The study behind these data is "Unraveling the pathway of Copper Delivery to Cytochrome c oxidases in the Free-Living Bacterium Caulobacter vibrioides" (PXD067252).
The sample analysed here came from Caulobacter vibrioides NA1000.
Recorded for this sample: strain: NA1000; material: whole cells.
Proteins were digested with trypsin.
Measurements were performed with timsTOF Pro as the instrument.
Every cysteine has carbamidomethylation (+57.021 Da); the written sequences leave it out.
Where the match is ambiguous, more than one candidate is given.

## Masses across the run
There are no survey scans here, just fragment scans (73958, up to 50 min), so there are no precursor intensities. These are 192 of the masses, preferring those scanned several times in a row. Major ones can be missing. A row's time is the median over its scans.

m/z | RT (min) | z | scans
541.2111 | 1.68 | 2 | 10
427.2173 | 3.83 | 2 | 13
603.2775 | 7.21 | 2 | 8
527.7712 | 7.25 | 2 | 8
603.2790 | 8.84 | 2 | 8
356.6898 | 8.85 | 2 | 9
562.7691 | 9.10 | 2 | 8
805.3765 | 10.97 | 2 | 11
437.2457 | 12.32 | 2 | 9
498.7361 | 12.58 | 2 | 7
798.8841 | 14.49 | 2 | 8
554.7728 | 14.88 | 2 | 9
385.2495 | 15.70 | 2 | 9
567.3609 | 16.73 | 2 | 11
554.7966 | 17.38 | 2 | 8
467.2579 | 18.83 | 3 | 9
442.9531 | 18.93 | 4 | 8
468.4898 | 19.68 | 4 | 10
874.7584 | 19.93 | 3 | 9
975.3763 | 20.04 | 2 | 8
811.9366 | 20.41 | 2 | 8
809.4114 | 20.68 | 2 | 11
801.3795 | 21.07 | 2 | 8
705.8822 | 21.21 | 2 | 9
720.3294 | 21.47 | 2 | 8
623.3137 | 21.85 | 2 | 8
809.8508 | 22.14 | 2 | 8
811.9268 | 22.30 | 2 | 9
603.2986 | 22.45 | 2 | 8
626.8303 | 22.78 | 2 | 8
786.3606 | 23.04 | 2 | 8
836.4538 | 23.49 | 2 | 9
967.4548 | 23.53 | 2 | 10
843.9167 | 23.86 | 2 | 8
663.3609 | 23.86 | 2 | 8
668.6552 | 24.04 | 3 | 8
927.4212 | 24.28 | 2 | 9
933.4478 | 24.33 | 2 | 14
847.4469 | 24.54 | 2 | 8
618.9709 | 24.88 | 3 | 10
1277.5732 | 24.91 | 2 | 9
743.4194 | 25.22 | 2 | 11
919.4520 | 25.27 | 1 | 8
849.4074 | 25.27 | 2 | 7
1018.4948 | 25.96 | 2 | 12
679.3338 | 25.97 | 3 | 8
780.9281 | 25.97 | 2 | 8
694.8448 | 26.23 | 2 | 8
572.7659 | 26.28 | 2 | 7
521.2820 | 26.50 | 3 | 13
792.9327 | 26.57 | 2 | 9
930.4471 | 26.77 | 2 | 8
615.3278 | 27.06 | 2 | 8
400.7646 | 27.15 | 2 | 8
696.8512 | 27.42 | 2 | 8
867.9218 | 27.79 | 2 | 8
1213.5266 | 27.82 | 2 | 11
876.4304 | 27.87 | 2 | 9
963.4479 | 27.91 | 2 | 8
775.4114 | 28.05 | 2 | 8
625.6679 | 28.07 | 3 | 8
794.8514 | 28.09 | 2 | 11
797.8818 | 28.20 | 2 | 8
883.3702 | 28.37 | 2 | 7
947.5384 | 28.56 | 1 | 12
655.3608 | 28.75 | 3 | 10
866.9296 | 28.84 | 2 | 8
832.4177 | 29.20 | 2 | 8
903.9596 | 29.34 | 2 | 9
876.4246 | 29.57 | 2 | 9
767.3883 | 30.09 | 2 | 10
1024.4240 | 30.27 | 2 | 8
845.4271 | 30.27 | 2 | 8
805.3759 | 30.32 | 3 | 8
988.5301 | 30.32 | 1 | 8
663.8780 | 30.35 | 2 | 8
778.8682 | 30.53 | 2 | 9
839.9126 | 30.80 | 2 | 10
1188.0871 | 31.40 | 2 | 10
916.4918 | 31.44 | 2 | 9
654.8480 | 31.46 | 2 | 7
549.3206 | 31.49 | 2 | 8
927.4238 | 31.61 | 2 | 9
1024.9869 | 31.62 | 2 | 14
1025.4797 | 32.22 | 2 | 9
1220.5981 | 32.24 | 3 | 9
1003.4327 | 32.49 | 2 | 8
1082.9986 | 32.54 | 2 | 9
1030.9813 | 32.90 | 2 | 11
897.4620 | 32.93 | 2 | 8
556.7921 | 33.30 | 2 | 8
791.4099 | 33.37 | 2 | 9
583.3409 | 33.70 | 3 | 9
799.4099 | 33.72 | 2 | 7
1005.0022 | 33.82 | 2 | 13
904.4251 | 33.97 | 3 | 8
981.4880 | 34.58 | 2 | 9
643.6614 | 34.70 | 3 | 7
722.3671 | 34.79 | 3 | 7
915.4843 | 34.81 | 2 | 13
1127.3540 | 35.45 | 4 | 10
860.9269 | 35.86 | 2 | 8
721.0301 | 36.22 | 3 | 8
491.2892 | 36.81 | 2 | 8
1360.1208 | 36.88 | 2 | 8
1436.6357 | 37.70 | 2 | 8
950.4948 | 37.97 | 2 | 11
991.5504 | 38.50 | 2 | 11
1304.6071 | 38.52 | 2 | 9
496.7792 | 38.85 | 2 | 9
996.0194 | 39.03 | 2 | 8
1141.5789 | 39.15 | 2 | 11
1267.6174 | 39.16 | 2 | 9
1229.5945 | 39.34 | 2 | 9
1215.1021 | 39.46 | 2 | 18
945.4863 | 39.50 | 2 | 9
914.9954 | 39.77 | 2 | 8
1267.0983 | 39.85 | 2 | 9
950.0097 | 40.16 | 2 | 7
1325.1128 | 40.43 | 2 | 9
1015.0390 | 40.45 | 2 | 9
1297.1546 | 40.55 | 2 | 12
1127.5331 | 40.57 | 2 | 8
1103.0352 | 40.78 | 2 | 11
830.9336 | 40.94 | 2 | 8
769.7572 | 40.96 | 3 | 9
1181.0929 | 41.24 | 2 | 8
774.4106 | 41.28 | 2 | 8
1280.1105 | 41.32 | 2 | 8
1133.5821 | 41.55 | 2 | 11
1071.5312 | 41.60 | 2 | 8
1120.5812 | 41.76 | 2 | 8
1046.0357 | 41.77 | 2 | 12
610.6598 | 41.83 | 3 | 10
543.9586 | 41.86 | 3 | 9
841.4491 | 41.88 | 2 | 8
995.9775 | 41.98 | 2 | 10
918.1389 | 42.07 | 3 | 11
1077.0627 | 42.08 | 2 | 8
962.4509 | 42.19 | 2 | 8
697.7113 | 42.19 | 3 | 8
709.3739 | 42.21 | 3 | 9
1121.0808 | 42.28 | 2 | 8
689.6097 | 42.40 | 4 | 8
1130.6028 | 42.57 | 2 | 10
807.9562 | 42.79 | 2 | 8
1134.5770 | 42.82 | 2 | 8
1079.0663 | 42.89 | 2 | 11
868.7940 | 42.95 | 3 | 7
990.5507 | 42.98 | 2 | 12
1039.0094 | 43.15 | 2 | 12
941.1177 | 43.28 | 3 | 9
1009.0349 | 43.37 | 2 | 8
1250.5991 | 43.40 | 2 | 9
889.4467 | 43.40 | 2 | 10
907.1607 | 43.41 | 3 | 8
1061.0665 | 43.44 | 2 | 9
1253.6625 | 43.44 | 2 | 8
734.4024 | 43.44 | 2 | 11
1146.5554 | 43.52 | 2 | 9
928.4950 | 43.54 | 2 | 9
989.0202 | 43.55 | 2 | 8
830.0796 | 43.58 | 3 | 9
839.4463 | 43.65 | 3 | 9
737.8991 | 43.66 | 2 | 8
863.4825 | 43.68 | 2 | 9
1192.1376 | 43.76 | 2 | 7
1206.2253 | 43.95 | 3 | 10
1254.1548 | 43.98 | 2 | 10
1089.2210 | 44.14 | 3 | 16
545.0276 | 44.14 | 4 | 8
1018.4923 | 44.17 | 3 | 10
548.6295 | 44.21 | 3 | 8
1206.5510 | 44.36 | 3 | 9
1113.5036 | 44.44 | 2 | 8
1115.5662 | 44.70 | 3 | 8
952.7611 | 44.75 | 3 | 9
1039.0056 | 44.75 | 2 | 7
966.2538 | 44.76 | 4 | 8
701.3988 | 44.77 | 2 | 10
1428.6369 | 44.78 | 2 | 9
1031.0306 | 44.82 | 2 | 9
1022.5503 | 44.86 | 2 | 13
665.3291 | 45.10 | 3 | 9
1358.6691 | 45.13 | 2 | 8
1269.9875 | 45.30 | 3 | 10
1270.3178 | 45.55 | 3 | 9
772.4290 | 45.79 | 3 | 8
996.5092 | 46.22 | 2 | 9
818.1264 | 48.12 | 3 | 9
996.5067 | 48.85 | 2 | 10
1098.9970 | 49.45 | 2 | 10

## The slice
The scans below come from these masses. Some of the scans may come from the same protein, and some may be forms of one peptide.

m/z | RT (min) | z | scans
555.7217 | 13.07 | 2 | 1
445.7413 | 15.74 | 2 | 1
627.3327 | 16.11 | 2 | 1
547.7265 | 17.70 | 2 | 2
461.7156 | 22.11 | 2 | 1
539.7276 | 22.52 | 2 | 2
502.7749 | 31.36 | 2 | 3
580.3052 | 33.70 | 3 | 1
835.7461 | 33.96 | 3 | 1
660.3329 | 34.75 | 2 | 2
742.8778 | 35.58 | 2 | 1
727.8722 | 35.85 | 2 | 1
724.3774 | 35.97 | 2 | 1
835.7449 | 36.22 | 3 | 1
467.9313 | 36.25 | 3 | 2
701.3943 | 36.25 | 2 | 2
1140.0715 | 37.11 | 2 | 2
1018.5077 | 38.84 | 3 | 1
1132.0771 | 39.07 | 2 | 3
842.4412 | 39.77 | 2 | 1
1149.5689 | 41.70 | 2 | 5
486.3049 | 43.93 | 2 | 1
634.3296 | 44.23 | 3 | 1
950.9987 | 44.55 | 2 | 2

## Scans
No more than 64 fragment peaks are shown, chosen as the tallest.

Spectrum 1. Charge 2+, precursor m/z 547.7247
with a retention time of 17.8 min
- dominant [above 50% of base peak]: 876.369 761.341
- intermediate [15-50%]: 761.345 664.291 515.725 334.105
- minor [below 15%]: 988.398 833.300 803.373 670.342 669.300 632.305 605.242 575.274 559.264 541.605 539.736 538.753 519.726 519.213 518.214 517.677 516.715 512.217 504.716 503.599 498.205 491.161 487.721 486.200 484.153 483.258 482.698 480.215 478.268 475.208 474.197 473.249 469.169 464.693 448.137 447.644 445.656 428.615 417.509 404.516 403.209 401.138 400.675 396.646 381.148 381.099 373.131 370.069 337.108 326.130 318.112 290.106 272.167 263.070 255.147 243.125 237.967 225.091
Peptide call: AM[+15.9949]DPCTMPR (99%)
Source protein: Xaa-pro aminopeptidase (CCNA_01593, A0A0H3C8H0)
Annotation: 255.147 is y2-NH3; 272.167 is y2; 334.105 is b3; 403.209 is y3; 512.217 is y8^2; 515.725 is precursor-CH4SO^2; 664.291 is y5; 761.345 is y6; 876.369 is y7

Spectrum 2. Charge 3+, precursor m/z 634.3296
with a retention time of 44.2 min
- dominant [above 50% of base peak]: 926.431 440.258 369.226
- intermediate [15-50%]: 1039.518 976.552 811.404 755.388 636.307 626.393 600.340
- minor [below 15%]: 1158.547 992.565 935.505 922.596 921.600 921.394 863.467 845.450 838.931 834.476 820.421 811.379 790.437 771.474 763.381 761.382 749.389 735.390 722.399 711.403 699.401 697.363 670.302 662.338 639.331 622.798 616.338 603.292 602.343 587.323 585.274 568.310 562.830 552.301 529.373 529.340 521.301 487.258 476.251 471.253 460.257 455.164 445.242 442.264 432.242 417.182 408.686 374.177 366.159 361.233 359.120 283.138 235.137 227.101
Peptide call: VYLPEFLIDGGEQAPPR (99%)
Source protein: histidine kinase (CCNA_03436, A0A0H3CBK8)
Annotation: 227.101 is internal PE; 359.120 is internal DGGE; 369.226 is y3; 440.258 is y4; 487.258 is internal LPEF; 568.310 is y5; 600.340 is internal PEFLI; 697.363 is y6; 749.389 is b6; 763.381 is y14^2; 811.404 is y8; 926.431 is y9; 1039.518 is y10

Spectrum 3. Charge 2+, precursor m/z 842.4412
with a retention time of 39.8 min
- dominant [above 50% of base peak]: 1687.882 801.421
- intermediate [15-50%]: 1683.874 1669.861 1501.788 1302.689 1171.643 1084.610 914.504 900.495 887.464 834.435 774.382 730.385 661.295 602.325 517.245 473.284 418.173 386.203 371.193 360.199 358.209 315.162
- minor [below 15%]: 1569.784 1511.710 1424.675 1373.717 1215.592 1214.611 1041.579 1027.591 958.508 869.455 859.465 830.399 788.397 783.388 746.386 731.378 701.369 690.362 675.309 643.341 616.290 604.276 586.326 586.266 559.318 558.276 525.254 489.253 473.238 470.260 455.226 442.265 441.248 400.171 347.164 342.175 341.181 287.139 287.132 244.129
Peptide call: IEQVGGEAPLMVLGDR (90%)
Source protein: histidine kinase (CCNA_03436, A0A0H3CBK8)
Annotation: 347.164 is y3; 371.193 is b3; 442.265 is a4; 470.260 is b4; 559.318 is y5; 690.362 is y6; 900.495 is y8; 1214.611 is y12; 1683.874 is precursor

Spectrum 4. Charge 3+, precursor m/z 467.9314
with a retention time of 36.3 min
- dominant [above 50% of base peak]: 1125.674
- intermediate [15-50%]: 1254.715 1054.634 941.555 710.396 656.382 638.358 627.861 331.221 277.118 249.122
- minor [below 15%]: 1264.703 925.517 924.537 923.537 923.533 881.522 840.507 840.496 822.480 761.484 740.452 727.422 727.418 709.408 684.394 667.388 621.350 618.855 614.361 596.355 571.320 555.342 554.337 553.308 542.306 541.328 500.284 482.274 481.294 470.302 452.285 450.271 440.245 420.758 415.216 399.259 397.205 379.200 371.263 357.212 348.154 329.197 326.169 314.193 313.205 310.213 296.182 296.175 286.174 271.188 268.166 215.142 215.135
Peptide call: FEALTLAPIDRR (99%)
Source protein: Xaa-pro aminopeptidase (CCNA_01593, A0A0H3C8H0)
Annotation: 249.122 is a2; 268.166 is internal ALT-H2O; 277.118 is b2; 286.174 is internal ALT; 314.193 is y2-NH3; 326.169 is internal PID; 331.221 is y2; 348.154 is b3; 397.205 is internal APID; 399.259 is internal ALTL; 415.216 is internal EALT; 420.758 is y7^2; 482.274 is internal PIDR; 541.328 is y4-H2O; 542.306 is y4-NH3; 554.337 is y10-H2O^2; 618.855 is y11-H2O^2; 627.861 is y11^2; 656.382 is y5; 709.408 is y6-H2O; 710.396 is y6-NH3; 727.422 is y6; 840.507 is y7; 923.537 is y8-H2O; 924.537 is y8-NH3; 941.555 is y8; 1054.634 is y9; 1125.674 is y10; 1254.715 is y11

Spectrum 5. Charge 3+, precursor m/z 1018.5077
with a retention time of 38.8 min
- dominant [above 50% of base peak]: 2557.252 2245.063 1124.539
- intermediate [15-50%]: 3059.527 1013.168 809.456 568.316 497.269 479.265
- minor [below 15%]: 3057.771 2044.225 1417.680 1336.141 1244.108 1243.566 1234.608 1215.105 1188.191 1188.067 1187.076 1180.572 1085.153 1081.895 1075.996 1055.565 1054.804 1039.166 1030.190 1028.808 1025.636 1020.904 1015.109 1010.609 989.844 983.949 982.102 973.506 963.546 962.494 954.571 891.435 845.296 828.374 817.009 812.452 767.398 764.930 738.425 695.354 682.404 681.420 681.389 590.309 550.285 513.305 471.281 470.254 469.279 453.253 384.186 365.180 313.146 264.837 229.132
Peptide call: APNTIALQPGMIVSNEPGYYKDGEYGIR (90%)
Source protein: Xaa-pro aminopeptidase (CCNA_01593, A0A0H3C8H0)
Annotation: 384.186 is b4; 469.279 is a5; 479.265 is b5-H2O; 497.269 is b5; 568.316 is b6; 681.389 is b7; 809.456 is b8; 1180.572 is b22^2; 1187.076 is y21^2; 1234.608 is y22-H2O^2; 1417.680 is y12; 2245.063 is y20; 2557.252 is y23

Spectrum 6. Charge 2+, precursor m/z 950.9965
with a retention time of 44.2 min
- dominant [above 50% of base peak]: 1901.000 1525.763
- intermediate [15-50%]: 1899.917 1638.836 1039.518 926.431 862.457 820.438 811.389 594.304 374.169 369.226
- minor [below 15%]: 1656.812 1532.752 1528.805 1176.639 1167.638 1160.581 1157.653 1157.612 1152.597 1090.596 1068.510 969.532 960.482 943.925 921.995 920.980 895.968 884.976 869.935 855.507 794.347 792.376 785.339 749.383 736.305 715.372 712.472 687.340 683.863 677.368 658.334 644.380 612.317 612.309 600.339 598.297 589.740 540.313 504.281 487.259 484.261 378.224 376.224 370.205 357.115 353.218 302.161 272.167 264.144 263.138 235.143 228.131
Same neutral mass as scan 2, in a different charge state and at about the same time. The peaks in common include that scan's b6, y3, y8, y9 and y10.
Peptide call: VYLPEFLIDGGEQAPPR (99%)
Source protein: histidine kinase (CCNA_03436, A0A0H3CBK8)
Annotation: 235.143 is a2; 263.138 is b2; 272.167 is y2; 369.226 is y3; 374.169 is internal PEF; 376.224 is b3; 600.339 is internal PEFLI; 749.383 is b6; 811.389 is y8; 862.457 is b7; 926.431 is y9; 1039.518 is y10; 1090.596 is b9; 1152.597 is y11; 1525.763 is y14; 1532.752 is b14; 1638.836 is y15

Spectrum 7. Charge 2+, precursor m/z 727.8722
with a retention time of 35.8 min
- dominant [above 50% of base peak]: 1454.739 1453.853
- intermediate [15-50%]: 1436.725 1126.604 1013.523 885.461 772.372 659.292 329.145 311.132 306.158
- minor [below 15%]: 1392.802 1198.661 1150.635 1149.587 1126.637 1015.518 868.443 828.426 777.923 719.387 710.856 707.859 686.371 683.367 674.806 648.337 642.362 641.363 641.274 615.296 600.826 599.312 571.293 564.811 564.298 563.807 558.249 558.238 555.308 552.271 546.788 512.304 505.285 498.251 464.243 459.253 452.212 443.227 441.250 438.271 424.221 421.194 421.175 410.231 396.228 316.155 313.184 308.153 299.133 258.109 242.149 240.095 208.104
Peptide call: EQALQLLTHDMR (99%)
Source protein: histidine kinase (CCNA_03436, A0A0H3CBK8)
Annotation: 240.095 is b2-H2O; 242.149 is internal LQ; 258.109 is b2; 306.158 is y2; 311.132 is b3-H2O; 313.184 is internal QAL; 329.145 is b3; 421.194 is y3; 424.221 is b4-H2O; 443.227 is y7^2; 498.251 is y8-H2O^2; 552.271 is b5-H2O; 558.249 is y4; 563.807 is y9^2; 599.312 is y10^2; 641.274 is y5-H2O; 659.292 is y5; 683.367 is b6; 772.372 is y6; 868.443 is y7-NH3; 885.461 is y7; 1013.523 is y8; 1126.604 is y9; 1149.587 is b10; 1454.739 is precursor

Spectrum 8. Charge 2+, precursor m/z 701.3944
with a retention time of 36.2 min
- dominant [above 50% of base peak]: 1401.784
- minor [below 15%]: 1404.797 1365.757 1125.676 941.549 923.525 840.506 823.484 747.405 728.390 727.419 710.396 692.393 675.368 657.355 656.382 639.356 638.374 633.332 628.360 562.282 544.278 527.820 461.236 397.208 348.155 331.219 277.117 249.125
The same neutral mass as scan 4, in a different charge state and at about the same time. The peaks in common include scan 4's b2, b3, y2, y5, y6, y7, y8 and y10.
Peptide call: FEALTLAPIDRR (99%)
Source protein: Xaa-pro aminopeptidase (CCNA_01593, A0A0H3C8H0)
Annotation: 249.125 is a2; 277.117 is b2; 331.219 is y2; 348.155 is b3; 397.208 is internal APID; 461.236 is b4; 527.820 is y9^2; 544.278 is b5-H2O; 562.282 is b5; 638.374 is y5-H2O; 639.356 is y5-NH3; 656.382 is y5; 657.355 is b6-H2O; 675.368 is b6; 692.393 is precursor-H2O^2; 710.396 is y6-NH3; 727.419 is y6; 728.390 is b7-H2O; 823.484 is y7-NH3; 840.506 is y7; 941.549 is y8; 1125.676 is y10; 1401.784 is precursor

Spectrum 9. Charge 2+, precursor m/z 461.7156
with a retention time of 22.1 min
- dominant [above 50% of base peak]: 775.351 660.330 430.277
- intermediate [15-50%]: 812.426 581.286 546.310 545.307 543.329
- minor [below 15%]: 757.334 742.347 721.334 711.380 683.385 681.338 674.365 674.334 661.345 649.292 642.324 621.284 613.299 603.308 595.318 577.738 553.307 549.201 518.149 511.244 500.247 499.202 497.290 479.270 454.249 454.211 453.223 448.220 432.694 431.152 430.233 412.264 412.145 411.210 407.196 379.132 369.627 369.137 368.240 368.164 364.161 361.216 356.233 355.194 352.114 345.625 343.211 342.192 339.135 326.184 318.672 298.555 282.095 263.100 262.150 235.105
Peptide call: FDDDGVVR (99%)
Source protein: histidine kinase (CCNA_03436, A0A0H3CBK8)
Annotation: 235.105 is a2; 263.100 is b2; 356.233 is y3-NH3; 412.264 is y4-H2O; 430.277 is y4; 545.307 is y5; 642.324 is y6-H2O; 660.330 is y6; 757.334 is y7-H2O; 775.351 is y7

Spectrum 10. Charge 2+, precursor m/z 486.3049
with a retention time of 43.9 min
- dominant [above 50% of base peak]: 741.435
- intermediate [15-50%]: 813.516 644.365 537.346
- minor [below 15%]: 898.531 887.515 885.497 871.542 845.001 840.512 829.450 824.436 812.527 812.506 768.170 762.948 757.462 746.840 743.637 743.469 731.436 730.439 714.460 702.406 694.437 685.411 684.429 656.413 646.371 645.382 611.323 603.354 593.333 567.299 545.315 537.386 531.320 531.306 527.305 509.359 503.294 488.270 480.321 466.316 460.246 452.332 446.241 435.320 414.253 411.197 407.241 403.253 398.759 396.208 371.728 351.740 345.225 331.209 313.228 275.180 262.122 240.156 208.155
Peptide call: RLPIGFGVL (98%)
Source protein: 6,7-dimethyl-8-ribityllumazine synthase 2 (ribH2, Q9A8J4)
Annotation: 452.332 is a4; 480.321 is b4; 537.346 is b5; 684.429 is b6; 702.406 is y7; 741.435 is b7; 812.506 is a8; 840.512 is b8

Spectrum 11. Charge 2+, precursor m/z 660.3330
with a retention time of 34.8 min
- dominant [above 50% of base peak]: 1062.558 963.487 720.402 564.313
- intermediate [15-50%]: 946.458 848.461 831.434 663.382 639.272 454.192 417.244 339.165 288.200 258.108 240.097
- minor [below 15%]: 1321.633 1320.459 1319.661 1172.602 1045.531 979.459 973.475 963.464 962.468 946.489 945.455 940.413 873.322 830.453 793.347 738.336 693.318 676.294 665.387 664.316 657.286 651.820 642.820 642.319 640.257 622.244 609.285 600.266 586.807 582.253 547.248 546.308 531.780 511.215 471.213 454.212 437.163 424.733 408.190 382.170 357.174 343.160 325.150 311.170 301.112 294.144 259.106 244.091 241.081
Peptide call: EQVDQGVFEIR (99%)
Source protein: Xaa-pro aminopeptidase (CCNA_01593, A0A0H3C8H0)
Annotation: 240.097 is b2-H2O; 241.081 is b2-NH3; 244.091 is internal DQ; 258.108 is b2; 288.200 is y2; 301.112 is internal DQG; 339.165 is b3-H2O; 343.160 is internal QVD; 357.174 is b3; 417.244 is y3; 424.733 is y7^2; 454.192 is b4-H2O; 531.780 is y9^2; 564.313 is y4; 582.253 is b5-H2O; 586.807 is y10-H2O^2; 600.266 is b5; 639.272 is b6-H2O; 640.257 is b6-NH3; 651.820 is precursor-NH3^2; 657.286 is b6; 663.382 is y5; 720.402 is y6; 738.336 is b7-H2O; 830.453 is y7-H2O; 831.434 is y7-NH3; 848.461 is y7; 946.458 is y8-NH3; 963.487 is y8; 1045.531 is y9-NH3; 1062.558 is y9; 1172.602 is y10-H2O; 1319.661 is precursor

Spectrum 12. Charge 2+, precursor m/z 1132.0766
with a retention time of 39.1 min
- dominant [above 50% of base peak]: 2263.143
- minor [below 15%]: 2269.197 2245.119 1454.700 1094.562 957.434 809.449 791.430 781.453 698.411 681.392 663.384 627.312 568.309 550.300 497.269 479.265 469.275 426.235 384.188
Against scan 5, the neutral mass is about 790.36 Da lighter. Shared peaks include that scan's b4, b5, b6, b7 and b8. Moved by the same mass: that scan's y12 to 627.312 (y5 here), y20 to 1454.700 (y13 here).
Peptide call: APNTIALQPGMIVSNEPGYYK (90%)
Source protein: Xaa-pro aminopeptidase (CCNA_01593, A0A0H3C8H0)
Annotation: 384.188 is b4; 426.235 is internal PNTI; 469.275 is a5; 479.265 is b5-H2O; 497.269 is b5; 550.300 is b6-H2O; 568.309 is b6; 627.312 is y5; 663.384 is b7-H2O; 681.392 is b7; 781.453 is a8; 809.449 is b8; 957.434 is y8; 1094.562 is b11; 1454.700 is y13; 2263.143 is precursor

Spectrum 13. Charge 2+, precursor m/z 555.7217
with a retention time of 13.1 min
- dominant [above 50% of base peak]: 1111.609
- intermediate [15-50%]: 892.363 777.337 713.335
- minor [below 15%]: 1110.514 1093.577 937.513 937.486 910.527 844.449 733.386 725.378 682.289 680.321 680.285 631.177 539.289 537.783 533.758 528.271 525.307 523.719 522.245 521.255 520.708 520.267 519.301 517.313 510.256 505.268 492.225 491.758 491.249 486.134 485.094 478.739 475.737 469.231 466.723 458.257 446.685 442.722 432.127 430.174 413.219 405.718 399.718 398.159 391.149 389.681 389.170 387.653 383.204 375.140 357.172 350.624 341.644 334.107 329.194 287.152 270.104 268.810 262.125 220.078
Relative to scan 1, this peptide measures about 15.99 Da heavier. The peaks in common include scan 1's b3. Moved by the same mass: scan 1's y5 to 680.285, y6 to 777.337, y7 to 892.363.
Peptide call: AM[+15.9949]DPCTM[+15.9949]PR (90%)
Source protein: Xaa-pro aminopeptidase (CCNA_01593, A0A0H3C8H0)
Annotation: 334.107 is b3; 357.172 is y6-CH4SO^2; 389.170 is y6^2; 446.685 is y7^2; 523.719 is precursor-CH4SO^2; 680.285 is y5; 713.335 is y6-CH4SO; 777.337 is y6; 892.363 is y7

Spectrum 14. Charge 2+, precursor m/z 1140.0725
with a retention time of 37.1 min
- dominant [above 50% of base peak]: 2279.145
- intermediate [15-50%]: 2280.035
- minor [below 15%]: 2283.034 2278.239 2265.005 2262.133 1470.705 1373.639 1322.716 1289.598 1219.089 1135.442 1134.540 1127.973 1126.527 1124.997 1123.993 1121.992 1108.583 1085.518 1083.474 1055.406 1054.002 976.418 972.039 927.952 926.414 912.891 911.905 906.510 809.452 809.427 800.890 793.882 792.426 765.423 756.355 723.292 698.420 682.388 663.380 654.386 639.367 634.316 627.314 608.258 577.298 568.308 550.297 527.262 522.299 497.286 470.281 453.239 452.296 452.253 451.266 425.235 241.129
Compared with scan 12, the neutral mass is about 15.99 Da heavier. Shared peaks include scan 12's b6, b8 and y5. Moved by the same mass: that scan's y13 to 1470.705.
Peptide call: APNTIALQPGM[+15.9949]IVSNEPGYYK (90%)
Source protein: Xaa-pro aminopeptidase (CCNA_01593, A0A0H3C8H0)
Annotation: 550.297 is b6-H2O; 568.308 is b6; 627.314 is y5; 663.380 is b7-H2O; 756.355 is y6; 792.426 is b8-NH3; 809.452 is b8; 906.510 is b9; 1322.716 is b13; 1373.639 is y12; 1470.705 is y13; 2279.145 is precursor

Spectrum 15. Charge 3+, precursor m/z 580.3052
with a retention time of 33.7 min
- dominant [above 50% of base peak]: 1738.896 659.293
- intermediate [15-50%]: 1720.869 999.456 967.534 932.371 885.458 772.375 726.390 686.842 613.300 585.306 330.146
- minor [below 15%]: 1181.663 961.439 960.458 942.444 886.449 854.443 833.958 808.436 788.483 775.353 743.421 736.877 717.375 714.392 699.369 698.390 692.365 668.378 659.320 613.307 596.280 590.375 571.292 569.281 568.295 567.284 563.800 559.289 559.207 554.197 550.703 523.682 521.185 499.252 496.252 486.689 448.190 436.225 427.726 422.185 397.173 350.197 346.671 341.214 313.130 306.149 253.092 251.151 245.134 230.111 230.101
Relative to scan 7, this peptide measures about 284.16 Da heavier. The peaks in common include scan 7's y5, y6, y7 and y9^2. Shifted by that mass: that scan's b3 to 613.307 (b5 here), b6 to 967.534 (b8 here).
Peptide call: QREQALQLLTHDMR (99%)
Source protein: histidine kinase (CCNA_03436, A0A0H3CBK8)
Annotation: 330.146 is y5^2; 427.726 is b7^2; 563.800 is y9^2; 585.306 is a5; 596.280 is b5-NH3; 613.307 is b5; 659.293 is y5; 698.390 is a6; 717.375 is b12^2; 726.390 is b6; 772.375 is y6; 854.443 is b7; 885.458 is y7; 967.534 is b8; 1181.663 is b10; 1738.896 is precursor

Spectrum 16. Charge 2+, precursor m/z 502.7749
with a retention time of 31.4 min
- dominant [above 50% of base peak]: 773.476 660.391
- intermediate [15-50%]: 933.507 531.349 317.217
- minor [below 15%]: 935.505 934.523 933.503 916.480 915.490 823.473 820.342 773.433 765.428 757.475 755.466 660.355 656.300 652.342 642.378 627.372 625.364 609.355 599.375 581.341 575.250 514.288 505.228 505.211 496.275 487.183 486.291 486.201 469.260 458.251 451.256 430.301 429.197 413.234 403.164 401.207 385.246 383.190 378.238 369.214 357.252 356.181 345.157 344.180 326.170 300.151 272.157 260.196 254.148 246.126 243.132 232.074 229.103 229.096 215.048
Peptide call: ACLETIGLK (99%)
Source protein: 6,7-dimethyl-8-ribityllumazine synthase 2 (ribH2, Q9A8J4)
Annotation: 232.074 is b2; 243.132 is internal LE; 260.196 is y2; 317.217 is y3; 326.170 is internal LET-H2O; 344.180 is internal LET; 345.157 is b3; 378.238 is y7-H2O^2; 385.246 is internal TIGL; 403.164 is internal CLE; 430.301 is y4; 458.251 is y8-H2O^2; 531.349 is y5; 575.250 is b5; 642.378 is y6-H2O; 660.391 is y6; 755.466 is y7-H2O; 773.476 is y7; 915.490 is y8-H2O; 916.480 is y8-NH3; 933.507 is y8

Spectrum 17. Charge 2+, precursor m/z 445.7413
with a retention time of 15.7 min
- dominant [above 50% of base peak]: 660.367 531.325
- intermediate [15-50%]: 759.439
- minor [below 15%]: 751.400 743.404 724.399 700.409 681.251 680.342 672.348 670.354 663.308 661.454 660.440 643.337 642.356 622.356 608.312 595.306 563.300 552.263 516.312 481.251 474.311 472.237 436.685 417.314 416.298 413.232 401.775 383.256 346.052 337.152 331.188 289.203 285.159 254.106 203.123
Peptide call: MVEDKIR (99%)
Source protein: 6,7-dimethyl-8-ribityllumazine synthase 2 (ribH2, Q9A8J4)
Annotation: 203.123 is a2; 416.298 is y3; 472.237 is internal VEDK; 531.325 is y4; 642.356 is y5-H2O; 643.337 is y5-NH3; 660.367 is y5; 759.439 is y6

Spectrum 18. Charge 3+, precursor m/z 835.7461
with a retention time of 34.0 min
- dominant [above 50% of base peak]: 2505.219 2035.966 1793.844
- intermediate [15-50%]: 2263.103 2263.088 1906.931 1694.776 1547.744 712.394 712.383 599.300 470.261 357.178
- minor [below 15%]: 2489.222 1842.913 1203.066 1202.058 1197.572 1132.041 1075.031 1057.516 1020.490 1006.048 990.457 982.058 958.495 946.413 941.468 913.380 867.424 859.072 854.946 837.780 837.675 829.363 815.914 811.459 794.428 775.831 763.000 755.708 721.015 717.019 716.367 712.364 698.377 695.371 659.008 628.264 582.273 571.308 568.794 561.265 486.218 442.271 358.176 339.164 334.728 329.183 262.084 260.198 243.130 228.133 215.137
Peptide call: IENLEIVM[+15.9949]PAEDVPGGERPMHR (85%); other (15%)
Source protein: Xaa-pro aminopeptidase (CCNA_01593, A0A0H3C8H0)
Annotation: 215.137 is a2; 228.133 is internal NL; 243.130 is b2; 329.183 is a3; 339.164 is b3-H2O; 357.178 is b3; 470.261 is b4; 486.218 is internal ENLE; 571.308 is a5; 582.273 is b5-NH3; 599.300 is b5; 695.371 is b6-NH3; 712.383 is b6; 717.019 is y19^3; 794.428 is b7-NH3; 811.459 is b7; 941.468 is b8-NH3; 958.495 is b8; 1075.031 is y19^2; 1132.041 is y20^2; 1547.744 is y14; 1694.776 is y15; 1793.844 is y16; 1906.931 is y17; 2035.966 is y18; 2263.103 is y20; 2505.219 is precursor

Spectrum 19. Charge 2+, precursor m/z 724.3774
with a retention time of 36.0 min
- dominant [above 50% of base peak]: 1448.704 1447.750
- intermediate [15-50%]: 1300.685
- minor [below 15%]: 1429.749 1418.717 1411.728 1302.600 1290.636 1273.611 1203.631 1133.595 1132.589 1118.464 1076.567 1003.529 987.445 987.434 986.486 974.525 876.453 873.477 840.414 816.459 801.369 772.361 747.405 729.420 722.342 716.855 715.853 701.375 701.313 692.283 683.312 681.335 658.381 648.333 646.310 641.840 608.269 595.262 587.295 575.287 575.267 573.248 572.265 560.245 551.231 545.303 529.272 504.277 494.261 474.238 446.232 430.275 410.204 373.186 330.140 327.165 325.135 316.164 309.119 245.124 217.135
Peptide call: FPAGTTGSAIDALAR (99%)
Source protein: Xaa-pro aminopeptidase (CCNA_01593, A0A0H3C8H0)
Annotation: 217.135 is a2; 245.124 is b2; 316.164 is b3; 327.165 is internal PAGT; 373.186 is b4; 430.275 is y4; 474.238 is b5; 545.303 is y5; 575.287 is b6; 641.840 is y14-H2O^2; 658.381 is y6; 729.420 is y7; 772.361 is b9-H2O; 816.459 is y8; 873.477 is y9; 974.525 is y10; 1132.589 is y12; 1133.595 is y12 isotope; 1203.631 is y13; 1300.685 is y14; 1447.750 is precursor

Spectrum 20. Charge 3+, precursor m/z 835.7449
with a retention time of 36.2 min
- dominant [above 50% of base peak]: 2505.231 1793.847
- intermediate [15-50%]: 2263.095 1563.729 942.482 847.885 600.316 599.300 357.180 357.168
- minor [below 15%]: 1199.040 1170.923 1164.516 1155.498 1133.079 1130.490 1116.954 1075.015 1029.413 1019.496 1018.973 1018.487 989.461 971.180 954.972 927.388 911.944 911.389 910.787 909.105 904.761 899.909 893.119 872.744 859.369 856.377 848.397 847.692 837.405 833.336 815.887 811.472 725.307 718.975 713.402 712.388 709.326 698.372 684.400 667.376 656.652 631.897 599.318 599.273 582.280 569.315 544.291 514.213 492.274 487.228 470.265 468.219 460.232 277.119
Same precursor as scan 18, but 2 min later. A modification may sit on another residue here, which would move the fragments between the two sites. Recurring here: scan 18's b3, b4, b5, b6, y19^2 and y20.
Peptide call: IENLEIVMPAEDVPGGERPM[+15.9949]HR (80%); IENLEIVM[+15.9949]PAEDVPGGERPMHR (10%)
The doubt is over which residue is modified.
Source protein: Xaa-pro aminopeptidase (CCNA_01593, A0A0H3C8H0)
Annotation, assuming the first: 357.180 is b3; 470.265 is b4; 582.280 is b5-NH3; 599.300 is b5; 712.388 is b6; 815.887 is y15-CH4SO^2; 847.885 is y15^2; 942.482 is b8; 1018.487 is y18^2; 1075.015 is y19^2; 1563.729 is y14; 1793.847 is b17; 2263.095 is y20

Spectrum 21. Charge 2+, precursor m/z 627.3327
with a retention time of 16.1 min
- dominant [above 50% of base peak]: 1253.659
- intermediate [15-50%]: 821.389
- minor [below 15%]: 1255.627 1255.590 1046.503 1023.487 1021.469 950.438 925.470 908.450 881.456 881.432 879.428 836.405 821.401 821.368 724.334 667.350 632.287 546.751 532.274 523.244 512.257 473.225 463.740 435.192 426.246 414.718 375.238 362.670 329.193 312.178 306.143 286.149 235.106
Peptide call: ATRPPGSPDVTR (90%)
Source protein: histidine kinase (CCNA_03436, A0A0H3CBK8)
Annotation: 329.193 is b3; 375.238 is y3; 414.718 is y8^2; 426.246 is b4; 667.350 is b7; 879.428 is b9; 908.450 is y9-NH3; 925.470 is y9; 1253.659 is precursor
Further peaks fit a co-eluting peptide: YAAEPPDAEHR (2+, m/z 628.29): 235.106 is b2; 306.143 is b3; 312.178 is y2; 512.257 is y4; 724.334 is y6; 821.389 is y7; 1021.469 is y9

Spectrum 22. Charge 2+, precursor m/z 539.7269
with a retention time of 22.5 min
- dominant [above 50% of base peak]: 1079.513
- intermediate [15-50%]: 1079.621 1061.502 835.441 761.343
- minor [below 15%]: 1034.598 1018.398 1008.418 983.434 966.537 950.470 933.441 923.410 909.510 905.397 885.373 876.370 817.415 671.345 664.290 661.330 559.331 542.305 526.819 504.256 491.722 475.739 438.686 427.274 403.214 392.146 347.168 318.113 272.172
Against scan 1, this peptide measures about 16.00 Da lighter. Shared peaks include scan 1's y2, y3, y5, y6 and y7. Moved by the same mass: scan 1's b3 to 318.113.
Peptide call: AMDPCTMPR (99%)
Source protein: Xaa-pro aminopeptidase (CCNA_01593, A0A0H3C8H0)
Annotation: 272.172 is y2; 318.113 is b3; 403.214 is y3; 438.686 is y7^2; 504.256 is y4; 664.290 is y5; 761.343 is y6; 876.370 is y7
Further peaks fit a co-eluting peptide: EDFEDLRR (2+, m/z 540.26): 392.146 is b3; 559.331 is y4; 835.441 is y6; 905.397 is b7; 950.470 is y7

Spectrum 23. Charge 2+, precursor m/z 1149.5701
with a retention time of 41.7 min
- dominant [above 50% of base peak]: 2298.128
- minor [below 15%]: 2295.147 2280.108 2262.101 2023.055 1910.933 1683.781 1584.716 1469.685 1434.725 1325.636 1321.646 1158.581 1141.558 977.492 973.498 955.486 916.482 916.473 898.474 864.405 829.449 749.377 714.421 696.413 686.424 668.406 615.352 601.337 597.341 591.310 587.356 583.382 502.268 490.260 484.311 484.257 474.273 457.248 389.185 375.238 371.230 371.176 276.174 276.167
Peptide call: MGSLLLVDSGGQYLDGTTDVTR (99%)
Source protein: Xaa-pro aminopeptidase (CCNA_01593, A0A0H3C8H0)
Annotation: 276.167 is y2; 371.176 is b4-H2O; 371.230 is internal GSLL; 375.238 is y3; 389.185 is b4; 474.273 is a5; 484.257 is b5-H2O; 490.260 is y4; 502.268 is b5; 587.356 is a6; 591.310 is y5; 597.341 is b6-H2O; 615.352 is b6; 686.424 is a7; 696.413 is b7-H2O; 714.421 is b7; 749.377 is y7; 829.449 is b8; 864.405 is y8; 898.474 is b9-H2O; 916.482 is b9; 955.486 is y18^2; 973.498 is b10; 977.492 is y9; 1141.558 is b12-NH3; 1158.581 is b12; 1321.646 is b13; 1325.636 is y12; 1434.725 is b14; 1469.685 is y14; 1584.716 is y15; 1683.781 is y16; 2023.055 is y19; 2298.128 is precursor

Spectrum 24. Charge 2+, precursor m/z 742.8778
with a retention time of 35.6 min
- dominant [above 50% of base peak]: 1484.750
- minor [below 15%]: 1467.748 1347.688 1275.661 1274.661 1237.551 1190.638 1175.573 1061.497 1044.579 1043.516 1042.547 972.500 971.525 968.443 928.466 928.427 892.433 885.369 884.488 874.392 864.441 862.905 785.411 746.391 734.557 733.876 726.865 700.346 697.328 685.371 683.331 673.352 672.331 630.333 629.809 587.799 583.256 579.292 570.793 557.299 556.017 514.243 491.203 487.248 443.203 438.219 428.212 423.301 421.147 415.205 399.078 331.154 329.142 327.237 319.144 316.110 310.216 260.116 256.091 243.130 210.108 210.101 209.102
Peptide call: HASFASVLDGEVPR (99%)
Source protein: histidine kinase (CCNA_03436, A0A0H3CBK8)
Annotation: 209.102 is b2; 415.205 is a4; 443.203 is b4; 514.243 is b5; 557.299 is y5; 583.256 is b6-H2O; 672.331 is y6; 700.346 is b7; 733.876 is precursor-H2O^2; 785.411 is y7; 884.488 is y8; 928.466 is b9; 971.525 is y9; 1042.547 is y10; 1347.688 is y13; 1484.750 is precursor

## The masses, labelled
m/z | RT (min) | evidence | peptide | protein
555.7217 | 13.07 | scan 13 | AM[+15.9949]DPCTM[+15.9949]PR | Xaa-pro aminopeptidase (A0A0H3C8H0)
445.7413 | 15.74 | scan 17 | MVEDKIR | ribH2
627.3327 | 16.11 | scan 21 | ATRPPGSPDVTR | histidine kinase (A0A0H3CBK8)
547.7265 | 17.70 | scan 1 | AM[+15.9949]DPCTMPR | Xaa-pro aminopeptidase (A0A0H3C8H0)
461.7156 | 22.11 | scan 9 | FDDDGVVR | histidine kinase (A0A0H3CBK8)
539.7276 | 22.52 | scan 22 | AMDPCTMPR | Xaa-pro aminopeptidase (A0A0H3C8H0)
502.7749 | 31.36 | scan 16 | ACLETIGLK | ribH2
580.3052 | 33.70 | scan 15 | QREQALQLLTHDMR | histidine kinase (A0A0H3CBK8)
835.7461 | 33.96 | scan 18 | IENLEIVM[+15.9949]PAEDVPGGERPMHR | Xaa-pro aminopeptidase (A0A0H3C8H0)
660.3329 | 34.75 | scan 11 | EQVDQGVFEIR | Xaa-pro aminopeptidase (A0A0H3C8H0)
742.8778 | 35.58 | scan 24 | HASFASVLDGEVPR | histidine kinase (A0A0H3CBK8)
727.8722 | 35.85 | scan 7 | EQALQLLTHDMR | histidine kinase (A0A0H3CBK8)
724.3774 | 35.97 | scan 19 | FPAGTTGSAIDALAR | Xaa-pro aminopeptidase (A0A0H3C8H0)
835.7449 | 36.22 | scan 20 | IENLEIVMPAEDVPGGERPM[+15.9949]HR (site uncertain) | Xaa-pro aminopeptidase (A0A0H3C8H0)
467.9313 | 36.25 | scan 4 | FEALTLAPIDRR | Xaa-pro aminopeptidase (A0A0H3C8H0)
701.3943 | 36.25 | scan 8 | FEALTLAPIDRR | Xaa-pro aminopeptidase (A0A0H3C8H0)
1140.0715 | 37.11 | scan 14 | APNTIALQPGM[+15.9949]IVSNEPGYYK | Xaa-pro aminopeptidase (A0A0H3C8H0)
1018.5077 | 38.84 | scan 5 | APNTIALQPGMIVSNEPGYYKDGEYGIR | Xaa-pro aminopeptidase (A0A0H3C8H0)
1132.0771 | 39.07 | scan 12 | APNTIALQPGMIVSNEPGYYK | Xaa-pro aminopeptidase (A0A0H3C8H0)
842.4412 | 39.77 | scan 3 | IEQVGGEAPLMVLGDR | histidine kinase (A0A0H3CBK8)
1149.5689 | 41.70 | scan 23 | MGSLLLVDSGGQYLDGTTDVTR | Xaa-pro aminopeptidase (A0A0H3C8H0)
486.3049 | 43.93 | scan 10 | RLPIGFGVL | ribH2
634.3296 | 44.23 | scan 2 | VYLPEFLIDGGEQAPPR | histidine kinase (A0A0H3CBK8)
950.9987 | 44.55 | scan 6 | VYLPEFLIDGGEQAPPR | histidine kinase (A0A0H3CBK8)

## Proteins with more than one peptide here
- Scans 1, 4, 5, 8, 11, 12, 13, 14, 18, 19, 20, 22 and 23: 8 peptides of Xaa-pro aminopeptidase (CCNA_01593, A0A0H3C8H0). These scans cover residues 87-97, 301-309, 398-419, 449-463 and 497-558 of its 603 residues.
- Scans 2, 3, 6, 7, 9, 15, 21 and 24: 7 peptides of histidine kinase (CCNA_03436, A0A0H3CBK8). These scans cover residues 127-143, 165-172, 195-206, 225-238, 535-548 and 626-641 of its 761 residues.
- Scans 10, 16 and 17: 3 peptides of 6,7-dimethyl-8-ribityllumazine synthase 2 (ribH2, Q9A8J4). These scans cover residues 1-7, 104-112 and 138-146 of its 154 residues.